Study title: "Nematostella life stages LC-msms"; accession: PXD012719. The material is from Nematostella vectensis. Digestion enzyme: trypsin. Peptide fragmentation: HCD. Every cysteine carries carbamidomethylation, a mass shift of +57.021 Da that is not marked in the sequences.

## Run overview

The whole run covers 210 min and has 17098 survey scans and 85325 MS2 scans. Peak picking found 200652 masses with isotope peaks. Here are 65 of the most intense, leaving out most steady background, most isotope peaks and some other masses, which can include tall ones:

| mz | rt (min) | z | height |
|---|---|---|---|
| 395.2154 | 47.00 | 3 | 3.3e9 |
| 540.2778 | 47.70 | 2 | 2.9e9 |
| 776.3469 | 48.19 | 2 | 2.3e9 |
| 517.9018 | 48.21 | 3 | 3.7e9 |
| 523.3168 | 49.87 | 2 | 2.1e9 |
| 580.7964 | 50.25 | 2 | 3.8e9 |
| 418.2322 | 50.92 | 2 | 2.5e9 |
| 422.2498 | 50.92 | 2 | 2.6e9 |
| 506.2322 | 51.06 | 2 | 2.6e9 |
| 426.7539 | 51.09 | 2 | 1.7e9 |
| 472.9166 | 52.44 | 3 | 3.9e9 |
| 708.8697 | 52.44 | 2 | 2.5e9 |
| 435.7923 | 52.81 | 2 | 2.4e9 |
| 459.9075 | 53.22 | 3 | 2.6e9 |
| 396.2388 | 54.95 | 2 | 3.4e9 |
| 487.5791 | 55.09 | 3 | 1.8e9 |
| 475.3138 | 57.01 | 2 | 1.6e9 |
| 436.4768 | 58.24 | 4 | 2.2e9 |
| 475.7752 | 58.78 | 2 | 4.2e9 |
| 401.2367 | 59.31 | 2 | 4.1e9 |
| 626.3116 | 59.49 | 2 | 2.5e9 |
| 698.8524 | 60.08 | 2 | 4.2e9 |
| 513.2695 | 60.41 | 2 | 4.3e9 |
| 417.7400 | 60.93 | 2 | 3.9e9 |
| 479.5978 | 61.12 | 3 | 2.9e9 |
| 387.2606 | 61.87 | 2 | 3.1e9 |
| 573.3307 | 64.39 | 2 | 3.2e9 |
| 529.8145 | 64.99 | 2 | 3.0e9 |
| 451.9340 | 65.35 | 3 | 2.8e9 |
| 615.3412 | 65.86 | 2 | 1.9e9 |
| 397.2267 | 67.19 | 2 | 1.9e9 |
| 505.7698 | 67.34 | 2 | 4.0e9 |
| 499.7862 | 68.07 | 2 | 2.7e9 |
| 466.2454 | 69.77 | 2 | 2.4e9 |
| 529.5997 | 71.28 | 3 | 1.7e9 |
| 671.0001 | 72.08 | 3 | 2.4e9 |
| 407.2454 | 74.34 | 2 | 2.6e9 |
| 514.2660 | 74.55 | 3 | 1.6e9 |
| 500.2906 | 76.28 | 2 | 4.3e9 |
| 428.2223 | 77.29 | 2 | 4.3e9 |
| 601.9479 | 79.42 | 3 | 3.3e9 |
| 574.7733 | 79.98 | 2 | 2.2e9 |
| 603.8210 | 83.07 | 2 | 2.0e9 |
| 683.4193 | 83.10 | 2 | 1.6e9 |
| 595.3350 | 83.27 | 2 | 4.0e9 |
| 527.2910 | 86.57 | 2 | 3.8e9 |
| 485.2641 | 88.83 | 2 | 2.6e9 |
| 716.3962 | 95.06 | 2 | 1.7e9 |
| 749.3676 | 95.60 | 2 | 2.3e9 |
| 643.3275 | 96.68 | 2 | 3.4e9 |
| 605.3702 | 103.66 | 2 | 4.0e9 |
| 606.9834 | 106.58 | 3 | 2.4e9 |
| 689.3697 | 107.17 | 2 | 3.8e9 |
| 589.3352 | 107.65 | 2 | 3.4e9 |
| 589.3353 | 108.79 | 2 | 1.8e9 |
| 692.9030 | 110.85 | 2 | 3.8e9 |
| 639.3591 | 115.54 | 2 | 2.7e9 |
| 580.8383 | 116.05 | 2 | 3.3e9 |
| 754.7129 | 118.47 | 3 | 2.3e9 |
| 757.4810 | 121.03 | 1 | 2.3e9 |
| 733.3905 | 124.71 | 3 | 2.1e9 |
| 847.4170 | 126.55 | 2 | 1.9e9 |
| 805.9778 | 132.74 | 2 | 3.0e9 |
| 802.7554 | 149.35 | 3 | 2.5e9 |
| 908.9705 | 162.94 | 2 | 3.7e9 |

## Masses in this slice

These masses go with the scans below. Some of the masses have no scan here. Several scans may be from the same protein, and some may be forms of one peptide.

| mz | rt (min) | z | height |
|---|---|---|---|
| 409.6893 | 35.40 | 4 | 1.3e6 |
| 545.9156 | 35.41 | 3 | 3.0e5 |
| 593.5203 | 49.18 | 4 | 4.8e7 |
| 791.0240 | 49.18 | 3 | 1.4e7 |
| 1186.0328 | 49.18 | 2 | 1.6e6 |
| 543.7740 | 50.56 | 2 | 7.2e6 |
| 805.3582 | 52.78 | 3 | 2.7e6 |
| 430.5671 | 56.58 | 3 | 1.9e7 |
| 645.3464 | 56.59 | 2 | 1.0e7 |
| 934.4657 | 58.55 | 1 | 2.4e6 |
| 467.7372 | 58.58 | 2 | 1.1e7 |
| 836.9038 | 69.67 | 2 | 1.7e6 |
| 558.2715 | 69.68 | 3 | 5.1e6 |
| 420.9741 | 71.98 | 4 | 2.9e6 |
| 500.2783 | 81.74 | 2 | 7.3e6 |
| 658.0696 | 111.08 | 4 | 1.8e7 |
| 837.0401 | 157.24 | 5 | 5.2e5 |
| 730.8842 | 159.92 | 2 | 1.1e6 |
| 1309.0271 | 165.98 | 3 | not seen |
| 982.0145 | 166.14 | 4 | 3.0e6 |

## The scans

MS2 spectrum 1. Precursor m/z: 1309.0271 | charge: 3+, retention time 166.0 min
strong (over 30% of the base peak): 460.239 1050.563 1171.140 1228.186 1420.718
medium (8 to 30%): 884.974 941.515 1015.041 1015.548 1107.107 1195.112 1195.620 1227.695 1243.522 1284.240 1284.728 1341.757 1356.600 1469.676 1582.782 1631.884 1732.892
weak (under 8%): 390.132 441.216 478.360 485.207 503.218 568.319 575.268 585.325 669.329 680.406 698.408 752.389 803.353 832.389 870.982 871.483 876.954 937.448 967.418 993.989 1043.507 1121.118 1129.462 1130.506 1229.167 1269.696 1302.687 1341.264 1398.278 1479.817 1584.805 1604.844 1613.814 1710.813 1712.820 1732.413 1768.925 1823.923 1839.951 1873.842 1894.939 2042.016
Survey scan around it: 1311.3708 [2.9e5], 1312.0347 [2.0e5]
Peak assignments:
  460.239 y4
  575.268 y5 +D
  803.353 y7 +NN
  1129.462 y9 +YY
  1243.522 y10 +N
  1356.600 y11 +I
  1469.676 y12 +L
  1582.782 y13 +L
  1710.813 y14 +Q
  1823.923 y15 +L
  1894.939 y16 +A
  2042.016 y17 +F
  585.325 b6
  698.408 b7 +I
  1631.884 b15
  1768.925 b16 +H
  884.974 b16(2+)
  941.515 b17(2+) +L
  1015.041 b18(2+) +F
  1050.563 b19(2+) +A
  1107.107 b20(2+) +L
  1171.140 b21(2+) +Q
  1227.695 b22(2+) +L
  1284.240 b23(2+) +L
  1732.413 b30(2+)
  680.406 b7-18
  1302.687 prec-17(3+)
  1015.548 b18(2+) M+1
Plausible peptides:
#1 TLEAGLIPFRDFASLHLFALQLLINYYNNDPDTK selected as M+2 (0.90)
Source protein: Uncharacterized protein (NEMVEDRAFT_v1g247512, A7SUN8)

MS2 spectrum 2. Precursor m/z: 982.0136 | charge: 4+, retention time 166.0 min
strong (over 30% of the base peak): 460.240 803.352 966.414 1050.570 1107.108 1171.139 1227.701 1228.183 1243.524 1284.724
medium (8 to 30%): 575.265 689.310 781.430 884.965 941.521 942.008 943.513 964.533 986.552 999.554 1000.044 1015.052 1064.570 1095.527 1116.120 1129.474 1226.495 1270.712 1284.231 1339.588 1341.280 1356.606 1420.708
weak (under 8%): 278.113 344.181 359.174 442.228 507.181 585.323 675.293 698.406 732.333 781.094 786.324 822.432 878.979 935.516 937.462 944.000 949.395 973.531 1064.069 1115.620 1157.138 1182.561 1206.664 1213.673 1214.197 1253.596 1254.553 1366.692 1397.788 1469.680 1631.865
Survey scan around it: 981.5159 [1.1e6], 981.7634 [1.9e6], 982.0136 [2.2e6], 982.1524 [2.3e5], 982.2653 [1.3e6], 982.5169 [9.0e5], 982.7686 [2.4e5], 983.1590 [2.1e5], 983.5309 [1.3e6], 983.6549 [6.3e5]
Peak assignments:
  460.240 y4
  575.265 y5 +D
  689.310 y6 +N
  803.352 y7 +N
  966.414 y8 +Y
  1129.474 y9 +Y
  1243.524 y10 +N
  1356.606 y11 +I
  1469.680 y12 +L
  344.181 b3 +TLE
  585.323 b6 +AGL
  698.406 b7 +I
  1213.673 b11
  1631.865 b15
  884.965 b16(2+) +H
  941.521 b17(2+) +L
  1015.052 b18(2+) +F
  1050.570 b19(2+) +A
  1107.108 b20(2+) +L
  1171.139 b21(2+) +Q
  781.094 b21(3+)
  1284.231 b23(2+) +LL
  1397.788 b25(2+) +IN
  986.552 b26(3+) +Y
  442.228 y4-18
  786.324 y7-17
  949.395 y8-17
  1226.495 y10-17
  1339.588 y11-17
  278.113 internal NY
  507.181 internal YNND
  781.430 b21(3+) M+1
  1284.724 b23(2+) M+1
Plausible peptides:
#1 TLEAGLIPFRDFASLHLFALQLLINYYNNDPDTK selected as M+2 (0.99)
Source protein: Uncharacterized protein (NEMVEDRAFT_v1g247512, A7SUN8)

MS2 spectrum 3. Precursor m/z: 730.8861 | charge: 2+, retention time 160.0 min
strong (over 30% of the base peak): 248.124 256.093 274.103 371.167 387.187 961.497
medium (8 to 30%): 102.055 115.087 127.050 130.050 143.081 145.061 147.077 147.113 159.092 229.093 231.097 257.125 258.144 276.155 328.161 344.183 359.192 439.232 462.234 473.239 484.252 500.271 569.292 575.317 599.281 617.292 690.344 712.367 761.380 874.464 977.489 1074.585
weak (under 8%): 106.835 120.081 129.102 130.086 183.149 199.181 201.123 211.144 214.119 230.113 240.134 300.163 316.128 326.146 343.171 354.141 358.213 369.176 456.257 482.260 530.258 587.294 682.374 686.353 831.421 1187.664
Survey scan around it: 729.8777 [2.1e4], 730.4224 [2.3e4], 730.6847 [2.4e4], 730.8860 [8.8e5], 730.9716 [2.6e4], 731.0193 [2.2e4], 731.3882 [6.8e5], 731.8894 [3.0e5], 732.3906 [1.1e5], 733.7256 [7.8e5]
Peak assignments:
  147.113 y1 +K
  276.155 y2 +E
  462.234 y3 +W
  575.317 y4 +L
  690.344 y5 +D
  761.380 y6 +A
  874.464 y7 +L
  961.497 y8 +S
  1074.585 y9 +I
  1187.664 y10 +L
  145.061 b1 +(carb)-T
  274.103 b2 +E
  387.187 b3 +L
  500.271 b4 +I
  129.102 y1-18
  130.086 y1-17
  258.144 y2-18
  256.093 b2-18
  369.176 b3-18
  482.260 b4-18
  569.292 b5-18
  682.374 b6-18
  359.192 a3
  201.123 internal IS
  316.128 internal WE
  102.055 Imm-E
  159.092 Imm-W
Plausible peptides:
#1 (carb)-TELISLADLWEK (0.85)
#2 anything else (0.15)
Source protein: Uncharacterized protein (NEMVEDRAFT_v1g247512, A7SUN8)

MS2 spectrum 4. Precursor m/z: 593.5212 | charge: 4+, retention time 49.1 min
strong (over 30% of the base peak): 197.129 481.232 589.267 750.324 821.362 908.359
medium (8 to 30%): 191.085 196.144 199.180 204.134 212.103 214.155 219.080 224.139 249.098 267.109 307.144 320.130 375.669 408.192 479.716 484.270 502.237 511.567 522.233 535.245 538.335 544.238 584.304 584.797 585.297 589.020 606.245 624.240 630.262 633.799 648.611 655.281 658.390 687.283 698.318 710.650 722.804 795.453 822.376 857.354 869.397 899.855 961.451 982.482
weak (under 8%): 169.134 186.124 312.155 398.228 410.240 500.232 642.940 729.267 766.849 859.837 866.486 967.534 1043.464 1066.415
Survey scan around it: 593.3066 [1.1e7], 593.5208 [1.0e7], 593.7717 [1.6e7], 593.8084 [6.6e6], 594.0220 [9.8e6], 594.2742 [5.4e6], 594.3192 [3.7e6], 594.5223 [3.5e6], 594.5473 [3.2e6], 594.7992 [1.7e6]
Peak assignments:
  307.144 y2 +CK
  408.192 y3 +T
  522.233 y4 +N
  750.324 y6 +PM
  375.669 y6(2+)
  821.362 y7 +A
  479.716 y8(2+) +H
  544.238 y9(2+) +E
  630.262 y11(2+) +GD
  687.283 y12(2+) +N
  722.804 y13(2+) +A
  859.837 y15(2+) +NC
  908.359 y16(2+) +P
  648.611 y17(3+) +K
  710.650 y19(3+) +SV
  585.297 b11(2+)
  899.855 y16-17(2+)
  224.139 b2-18
  312.155 b3-17
  410.240 b4-18
  538.335 b5-18
  633.799 b12-18(2+)
  698.318 b13-18(2+)
  766.849 b14-18(2+)
  214.155 a2
  589.020 prec-18(4+)
  589.267 prec-17(4+)
  212.103 internal PN
  249.098 internal EH-18
  267.109 internal EH
  500.232 internal KPNC
Plausible peptides:
#1 QISVKPNCANGDEHAPMNTCK (0.99)
Source protein: Uncharacterized protein (NEMVEDRAFT_v1g247512, A7SUN8)

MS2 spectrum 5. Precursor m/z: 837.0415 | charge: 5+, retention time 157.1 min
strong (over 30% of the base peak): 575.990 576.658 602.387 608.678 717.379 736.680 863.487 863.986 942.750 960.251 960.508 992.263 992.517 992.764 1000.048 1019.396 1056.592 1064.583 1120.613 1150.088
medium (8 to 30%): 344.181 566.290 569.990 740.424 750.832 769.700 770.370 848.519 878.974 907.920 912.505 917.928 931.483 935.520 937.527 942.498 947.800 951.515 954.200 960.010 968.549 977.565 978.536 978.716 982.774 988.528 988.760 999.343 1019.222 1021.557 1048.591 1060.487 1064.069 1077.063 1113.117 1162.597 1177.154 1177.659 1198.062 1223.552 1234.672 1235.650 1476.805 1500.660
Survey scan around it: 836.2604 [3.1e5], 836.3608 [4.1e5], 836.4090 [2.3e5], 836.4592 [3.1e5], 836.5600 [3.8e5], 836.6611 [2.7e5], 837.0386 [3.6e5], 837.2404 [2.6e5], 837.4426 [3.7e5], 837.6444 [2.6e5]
Peak assignments:
  717.379 y6
  1060.487 y9 +NND
  1223.552 y10 +Y
  1500.660 y12 +NY
  750.832 y12(2+)
  1150.088 y19(2+)
  344.181 b3 +TLE
Plausible peptides:
#1 TLEAGLIPFRDFASLHLFALQLLINYYNNDPDTKEK selected as M+1 (0.60)
#2 anything else (0.40)
Source protein: Uncharacterized protein (NEMVEDRAFT_v1g247512, A7SUN8), if the peptide is right

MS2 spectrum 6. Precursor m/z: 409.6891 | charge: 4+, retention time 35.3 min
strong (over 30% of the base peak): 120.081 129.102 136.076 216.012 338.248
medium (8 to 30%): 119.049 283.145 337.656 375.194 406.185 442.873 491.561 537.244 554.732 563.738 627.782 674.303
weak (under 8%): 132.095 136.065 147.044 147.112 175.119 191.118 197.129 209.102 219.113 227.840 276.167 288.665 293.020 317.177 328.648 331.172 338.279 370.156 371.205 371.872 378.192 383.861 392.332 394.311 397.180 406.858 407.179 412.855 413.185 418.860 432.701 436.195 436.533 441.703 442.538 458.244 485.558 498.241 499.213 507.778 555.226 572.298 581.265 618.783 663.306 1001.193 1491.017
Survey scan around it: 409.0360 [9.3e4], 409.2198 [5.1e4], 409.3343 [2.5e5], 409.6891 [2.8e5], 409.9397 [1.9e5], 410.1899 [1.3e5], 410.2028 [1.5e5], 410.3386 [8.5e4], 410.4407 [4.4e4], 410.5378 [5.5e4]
Peak assignments:
  175.119 y1 +R
  276.167 y2 +T
  436.195 y3 +C
  537.244 y4 +T
  674.303 y5 +H
  337.656 y5(2+)
  406.185 y6(2+) +H
  441.703 y7(2+) +A
  499.213 y8(2+) +D
  563.738 y9(2+) +E
  627.782 y10(2+) +K
  418.860 y10(3+)
  663.306 y11(2+) +A
  442.538 y11(3+)
  491.561 y12(3+) +F
  328.648 y5-18(2+)
  397.180 y6-18(2+)
  432.701 y7-18(2+)
  554.732 y9-18(2+)
  555.226 y9-17(2+)
  618.783 y10-18(2+)
  283.145 a2
  191.118 internal FA-28
  209.102 internal AH
  219.113 internal FA
  120.081 Imm-F
  136.076 Imm-Y
  442.873 y11(3+) M+1
Plausible peptides:
#1 YFAKEDAHHTCTR (0.99)
Source protein: Uncharacterized protein (NEMVEDRAFT_v1g247512, A7SUN8)

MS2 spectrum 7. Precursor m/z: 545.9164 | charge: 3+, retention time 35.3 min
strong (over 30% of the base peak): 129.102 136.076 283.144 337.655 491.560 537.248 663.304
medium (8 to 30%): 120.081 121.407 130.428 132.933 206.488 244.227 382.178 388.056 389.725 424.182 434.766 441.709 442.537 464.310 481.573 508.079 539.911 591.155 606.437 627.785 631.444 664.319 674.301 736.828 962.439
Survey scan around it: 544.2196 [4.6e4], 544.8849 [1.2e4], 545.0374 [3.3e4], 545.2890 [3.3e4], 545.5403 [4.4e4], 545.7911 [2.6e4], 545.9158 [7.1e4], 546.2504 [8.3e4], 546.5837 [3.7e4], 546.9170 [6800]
The same neutral mass as scan 6, at another charge and at about the same time. Recurring here: that scan's y4, y5, y5(2+), y7(2+), y10(2+), y11(2+), y11(3+) and y12(3+).
Peak assignments:
  537.248 y4
  674.301 y5 +H
  337.655 y5(2+)
  441.709 y7(2+) +AH
  627.785 y10(2+) +KED
  663.304 y11(2+) +A
  442.537 y11(3+)
  736.828 y12(2+) +F
  491.560 y12(3+)
  382.178 b3 +YFA
  962.439 b8
  283.144 a2
  539.911 prec-18(3+)
  120.081 Imm-F
  136.076 Imm-Y
Plausible peptides:
#1 YFAKEDAHHTCTR (0.99)
Source protein: Uncharacterized protein (NEMVEDRAFT_v1g247512, A7SUN8)

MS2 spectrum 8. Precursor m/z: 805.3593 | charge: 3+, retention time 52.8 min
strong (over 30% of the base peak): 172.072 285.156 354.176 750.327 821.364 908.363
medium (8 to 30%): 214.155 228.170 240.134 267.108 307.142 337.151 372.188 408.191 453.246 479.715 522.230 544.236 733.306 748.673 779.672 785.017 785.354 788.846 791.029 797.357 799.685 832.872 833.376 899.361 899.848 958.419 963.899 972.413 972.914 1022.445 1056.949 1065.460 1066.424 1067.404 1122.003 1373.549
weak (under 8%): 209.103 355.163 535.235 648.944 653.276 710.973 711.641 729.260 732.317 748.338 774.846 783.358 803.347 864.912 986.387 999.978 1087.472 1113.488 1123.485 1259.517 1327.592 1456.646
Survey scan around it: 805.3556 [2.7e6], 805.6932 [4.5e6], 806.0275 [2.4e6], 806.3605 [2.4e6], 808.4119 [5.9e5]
Against scan 4, the neutral mass is about 43.00 Da heavier. Recurring here: scan 4's y2, y3, y4, y6, y7, y8(2+), y9(2+) and y16(2+).
Peak assignments:
  307.142 y2 +CK
  408.191 y3 +T
  522.230 y4 +N
  653.276 y5 +M
  750.327 y6 +P
  821.364 y7 +A
  958.419 y8 +H
  479.715 y8(2+)
  1087.472 y9 +E
  544.236 y9(2+)
  1259.517 y11 +GD
  1373.549 y12 +N
  908.363 y16(2+)
  972.413 y17(2+) +K
  1065.460 y19(2+) +SV
  1122.003 y20(2+) +I
  748.338 y20(3+)
  172.072 b1 +(carb)-Q
  285.156 b2 +I
  372.188 b3 +S
  1456.646 b13
  797.357 b14(2+) +H
  832.872 b15(2+) +A
  732.317 y6-18
  733.306 y6-17
  803.347 y7-18
  535.235 y9-18(2+)
  899.361 y16-18(2+)
  899.848 y16-17(2+)
  963.899 y17-17(2+)
  1056.949 y19-17(2+)
  1113.488 y20-17(2+)
  354.176 b3-18
  355.163 b3-17
  453.246 b4-18
  788.846 b14-17(2+)
  799.685 prec-17(3+)
  209.103 internal HA
  228.170 internal VK
  267.108 internal EH
  748.673 y20(3+) M+1
  833.376 b15(2+) M+1
  972.914 y17(2+) M+1
Plausible peptides:
#1 (carb)-QISVKPNCANGDEHAPMNTCK (0.90)
Source protein: Uncharacterized protein (NEMVEDRAFT_v1g247512, A7SUN8)

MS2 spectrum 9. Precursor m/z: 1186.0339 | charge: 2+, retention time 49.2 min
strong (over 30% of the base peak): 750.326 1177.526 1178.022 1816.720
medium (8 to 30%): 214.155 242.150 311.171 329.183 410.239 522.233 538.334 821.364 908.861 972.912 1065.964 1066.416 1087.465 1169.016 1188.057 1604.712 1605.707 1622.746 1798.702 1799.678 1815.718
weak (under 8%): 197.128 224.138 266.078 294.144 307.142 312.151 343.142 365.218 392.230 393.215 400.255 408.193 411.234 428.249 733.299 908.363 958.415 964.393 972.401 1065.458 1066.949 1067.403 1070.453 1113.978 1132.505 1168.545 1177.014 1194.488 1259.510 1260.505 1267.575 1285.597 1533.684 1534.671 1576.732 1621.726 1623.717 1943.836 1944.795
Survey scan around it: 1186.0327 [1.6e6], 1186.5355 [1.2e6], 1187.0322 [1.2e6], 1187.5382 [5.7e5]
The same neutral mass as scan 4, in a different charge state and at about the same time. Shared peaks include scan 4's y2, y3, y4, y6, y7 and y16(2+).
Peak assignments:
  307.142 y2 +CK
  408.193 y3 +T
  522.233 y4 +N
  750.326 y6 +PM
  821.364 y7 +A
  958.415 y8 +H
  1087.465 y9 +E
  1259.510 y11 +GD
  1815.718 y16
  908.363 y16(2+)
  972.401 y17(2+) +K
  1065.458 y19(2+) +SV
  242.150 b2 +QI
  329.183 b3 +S
  428.249 b4 +V
  1621.726 b15
  733.299 y6-17
  1798.702 y16-17
  224.138 b2-18
  311.171 b3-18
  312.151 b3-17
  410.239 b4-18
  538.334 b5-18
  1267.575 b12-17
  1533.684 b14-17
  1604.712 b15-17
  214.155 a2
  400.255 a4
  1177.014 prec-18(2+)
  1177.526 prec-17(2+)
  343.142 internal PMN
  908.861 y16(2+) M+1
  1065.964 y19(2+) M+1
  1178.022 prec-17(2+) M+1
  1260.505 y11 M+1
  1605.707 b15-17 M+1
  1816.720 y16 M+1
Plausible peptides:
#1 QISVKPNCANGDEHAPMNTCK (0.99)
Source protein: Uncharacterized protein (NEMVEDRAFT_v1g247512, A7SUN8)

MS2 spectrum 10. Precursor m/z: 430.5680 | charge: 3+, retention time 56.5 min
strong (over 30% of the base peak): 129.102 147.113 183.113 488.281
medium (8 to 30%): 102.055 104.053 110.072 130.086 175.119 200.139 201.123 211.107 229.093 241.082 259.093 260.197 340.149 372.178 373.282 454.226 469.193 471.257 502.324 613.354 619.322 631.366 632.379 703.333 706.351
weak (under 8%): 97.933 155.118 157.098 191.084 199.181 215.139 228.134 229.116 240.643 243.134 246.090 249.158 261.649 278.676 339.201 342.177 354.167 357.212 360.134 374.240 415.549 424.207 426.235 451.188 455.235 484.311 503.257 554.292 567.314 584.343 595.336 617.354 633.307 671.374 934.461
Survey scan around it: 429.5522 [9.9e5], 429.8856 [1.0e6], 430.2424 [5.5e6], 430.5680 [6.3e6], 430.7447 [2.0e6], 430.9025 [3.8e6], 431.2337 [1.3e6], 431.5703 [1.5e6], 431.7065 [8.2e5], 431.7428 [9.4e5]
Peak assignments:
  147.113 y1 +K
  260.197 y2 +I
  374.240 y3 +N
  488.281 y4 +N
  619.322 y5 +M
  706.351 y6 +S
  934.461 y8 +DI
  228.134 b2 +NL
  471.257 b4 +KD
  584.343 b5 +I
  671.374 b6 +S
  129.102 y1-18
  130.086 y1-17
  357.212 y3-17
  211.107 b2-17
  339.201 b3-17
  454.226 b4-17
  567.314 b5-17
  200.139 a2
  342.177 internal NNI
  360.134 internal MNN
  104.053 Imm-M
Plausible peptides:
#1 NLKDISMNNIK (0.99)
Source protein: Uncharacterized protein (NEMVEDRAFT_v1g247512, A7SUN8)

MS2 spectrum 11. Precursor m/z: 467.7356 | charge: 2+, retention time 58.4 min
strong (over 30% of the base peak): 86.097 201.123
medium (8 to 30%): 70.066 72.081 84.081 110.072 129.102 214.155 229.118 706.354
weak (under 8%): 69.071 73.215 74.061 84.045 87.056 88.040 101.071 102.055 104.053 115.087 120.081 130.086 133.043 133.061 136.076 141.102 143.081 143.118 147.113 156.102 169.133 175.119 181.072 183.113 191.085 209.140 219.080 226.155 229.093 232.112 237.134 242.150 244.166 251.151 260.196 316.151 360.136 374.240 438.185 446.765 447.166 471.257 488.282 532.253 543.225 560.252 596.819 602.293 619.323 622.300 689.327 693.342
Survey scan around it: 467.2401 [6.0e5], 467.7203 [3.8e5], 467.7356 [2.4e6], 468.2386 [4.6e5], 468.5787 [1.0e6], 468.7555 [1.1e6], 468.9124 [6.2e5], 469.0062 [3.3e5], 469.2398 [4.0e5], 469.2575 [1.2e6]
Against scan 10, the neutral mass is about 355.23 Da lighter. Shared peaks include that scan's y1, y2, y3, y4, y5 and y6. Moved by the same mass: that scan's b5 to 229.118 (b2 here), b6 to 316.151 (b3 here).
Peak assignments:
  147.113 y1 +K
  260.196 y2 +I
  374.240 y3 +N
  488.282 y4 +N
  619.323 y5 +M
  706.354 y6 +S
  229.118 b2 +DI
  316.151 b3 +S
  129.102 y1-18
  130.086 y1-17
  471.257 y4-17
  602.293 y5-17
  689.327 y6-17
  543.225 b5-18
  88.040 a1
  201.123 a2
  191.085 internal SM-28
  219.080 internal SM
  229.093 internal NN
  360.136 internal MNN
  447.166 internal SMNN
  84.081 Imm-K-17
  86.097 Imm-L/I
  87.056 Imm-N
  104.053 Imm-M
Plausible peptides:
#1 DISMNNIK (0.99)
Source protein: Uncharacterized protein (NEMVEDRAFT_v1g247512, A7SUN8)

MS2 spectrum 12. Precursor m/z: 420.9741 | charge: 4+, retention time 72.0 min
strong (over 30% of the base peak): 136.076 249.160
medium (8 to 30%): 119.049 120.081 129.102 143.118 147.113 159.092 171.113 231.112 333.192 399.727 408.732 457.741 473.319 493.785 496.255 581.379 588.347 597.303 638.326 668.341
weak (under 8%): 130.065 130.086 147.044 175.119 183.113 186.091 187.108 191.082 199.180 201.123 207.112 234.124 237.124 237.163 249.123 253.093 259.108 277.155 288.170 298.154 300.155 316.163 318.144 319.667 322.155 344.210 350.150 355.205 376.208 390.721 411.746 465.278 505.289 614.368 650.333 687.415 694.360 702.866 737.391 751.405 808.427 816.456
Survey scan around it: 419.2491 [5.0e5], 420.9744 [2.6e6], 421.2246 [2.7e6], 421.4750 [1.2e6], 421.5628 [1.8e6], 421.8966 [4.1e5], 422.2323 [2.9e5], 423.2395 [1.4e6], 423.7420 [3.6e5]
Peak assignments:
  147.113 y1 +K
  333.192 y2 +W
  496.255 y3 +Y
  597.303 y4 +T
  668.341 y5 +A
  702.866 y12(2+)
  277.155 b2 +YL
  457.741 b8(2+)
  129.102 y1-18
  130.086 y1-17
  650.333 y5-18
  694.360 y12-17(2+)
  316.163 b3-18
  249.160 a2
  143.118 internal LG-28
  171.113 internal LG
  183.113 internal SL-18
  201.123 internal SL
  253.093 internal HD
  322.155 internal YW-28
  350.150 internal YW
  136.076 Imm-Y
  159.092 Imm-W
Plausible peptides:
#1 YLGSLKHDVATYWK (0.99)
Source protein: Uncharacterized protein (NEMVEDRAFT_v1g247512, A7SUN8)

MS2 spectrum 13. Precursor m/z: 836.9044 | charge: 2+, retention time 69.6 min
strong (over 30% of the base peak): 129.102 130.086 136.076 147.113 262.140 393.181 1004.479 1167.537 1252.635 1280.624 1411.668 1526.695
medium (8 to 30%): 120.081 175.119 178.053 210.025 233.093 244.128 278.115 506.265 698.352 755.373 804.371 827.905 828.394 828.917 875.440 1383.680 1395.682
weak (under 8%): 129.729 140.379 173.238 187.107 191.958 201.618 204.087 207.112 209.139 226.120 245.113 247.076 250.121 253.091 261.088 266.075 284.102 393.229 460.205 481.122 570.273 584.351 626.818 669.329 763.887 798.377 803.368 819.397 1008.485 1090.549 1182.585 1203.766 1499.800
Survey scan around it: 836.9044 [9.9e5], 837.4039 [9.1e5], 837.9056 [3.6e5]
Peak assignments:
  147.113 y1 +K
  262.140 y2 +D
  393.181 y3 +M
  506.265 y4 +I
  669.329 y5 +Y
  798.377 y6 +E
  1182.585 y9 +LRD
  1395.682 y12 +GGV
  698.352 y12(2+)
  755.373 y13(2+) +N
  278.115 b2 +YN
  875.440 b8
  1004.479 b9 +E
  1167.537 b10 +Y
  1280.624 b11 +I
  1411.668 b12 +M
  1526.695 b13 +D
  129.102 y1-18
  130.086 y1-17
  244.128 y2-18
  245.113 y2-17
  261.088 b2-17
  250.121 a2
  1252.635 a11
  1383.680 a12
  827.905 prec-18(2+)
  828.394 prec-17(2+)
  247.076 internal MD
  136.076 Imm-Y
Plausible peptides:
#1 YNGGVLRDEYIMDK (0.99)
Source protein: Uncharacterized protein (NEMVEDRAFT_v1g247512, A7SUN8)

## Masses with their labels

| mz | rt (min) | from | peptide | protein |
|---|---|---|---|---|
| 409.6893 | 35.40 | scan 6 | YFAKEDAHHTCTR | Uncharacterized protein (A7SUN8) |
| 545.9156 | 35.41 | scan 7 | YFAKEDAHHTCTR | Uncharacterized protein (A7SUN8) |
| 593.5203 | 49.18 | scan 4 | QISVKPNCANGDEHAPMNTCK | Uncharacterized protein (A7SUN8) |
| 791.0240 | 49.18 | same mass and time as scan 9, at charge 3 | QISVKPNCANGDEHAPMNTCK | Uncharacterized protein (A7SUN8) |
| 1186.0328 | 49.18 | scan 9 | QISVKPNCANGDEHAPMNTCK | Uncharacterized protein (A7SUN8) |
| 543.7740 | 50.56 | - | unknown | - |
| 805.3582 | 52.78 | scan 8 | (carb)-QISVKPNCANGDEHAPMNTCK | Uncharacterized protein (A7SUN8) |
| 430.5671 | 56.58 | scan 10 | NLKDISMNNIK | Uncharacterized protein (A7SUN8) |
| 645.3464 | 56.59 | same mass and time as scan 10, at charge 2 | NLKDISMNNIK | Uncharacterized protein (A7SUN8) |
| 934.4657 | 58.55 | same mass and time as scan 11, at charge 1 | DISMNNIK | Uncharacterized protein (A7SUN8) |
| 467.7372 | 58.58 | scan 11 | DISMNNIK | Uncharacterized protein (A7SUN8) |
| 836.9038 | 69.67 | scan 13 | YNGGVLRDEYIMDK | Uncharacterized protein (A7SUN8) |
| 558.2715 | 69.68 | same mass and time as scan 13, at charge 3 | YNGGVLRDEYIMDK | Uncharacterized protein (A7SUN8) |
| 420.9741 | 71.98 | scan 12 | YLGSLKHDVATYWK | Uncharacterized protein (A7SUN8) |
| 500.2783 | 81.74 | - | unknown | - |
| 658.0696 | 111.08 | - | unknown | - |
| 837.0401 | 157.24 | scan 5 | TLEAGLIPFRDFASLHLFALQLLINYYNNDPDTKEK selected as M+1 (uncertain) | Uncharacterized protein (A7SUN8), if the peptide is right |
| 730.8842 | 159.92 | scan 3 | (carb)-TELISLADLWEK | Uncharacterized protein (A7SUN8) |
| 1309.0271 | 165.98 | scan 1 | TLEAGLIPFRDFASLHLFALQLLINYYNNDPDTK selected as M+2 | Uncharacterized protein (A7SUN8) |
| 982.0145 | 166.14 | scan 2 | TLEAGLIPFRDFASLHLFALQLLINYYNNDPDTK selected as M+2 | Uncharacterized protein (A7SUN8) |

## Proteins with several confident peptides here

- Scans 1, 2, 3, 4, 6, 7, 8, 9, 10, 11, 12 and 13: 8 peptides of Uncharacterized protein (NEMVEDRAFT_v1g247512, A7SUN8). These scans cover residues 217-261, 301-314, 335-355 and 386-424 of its 450 residues. Scan 5 may belong here too.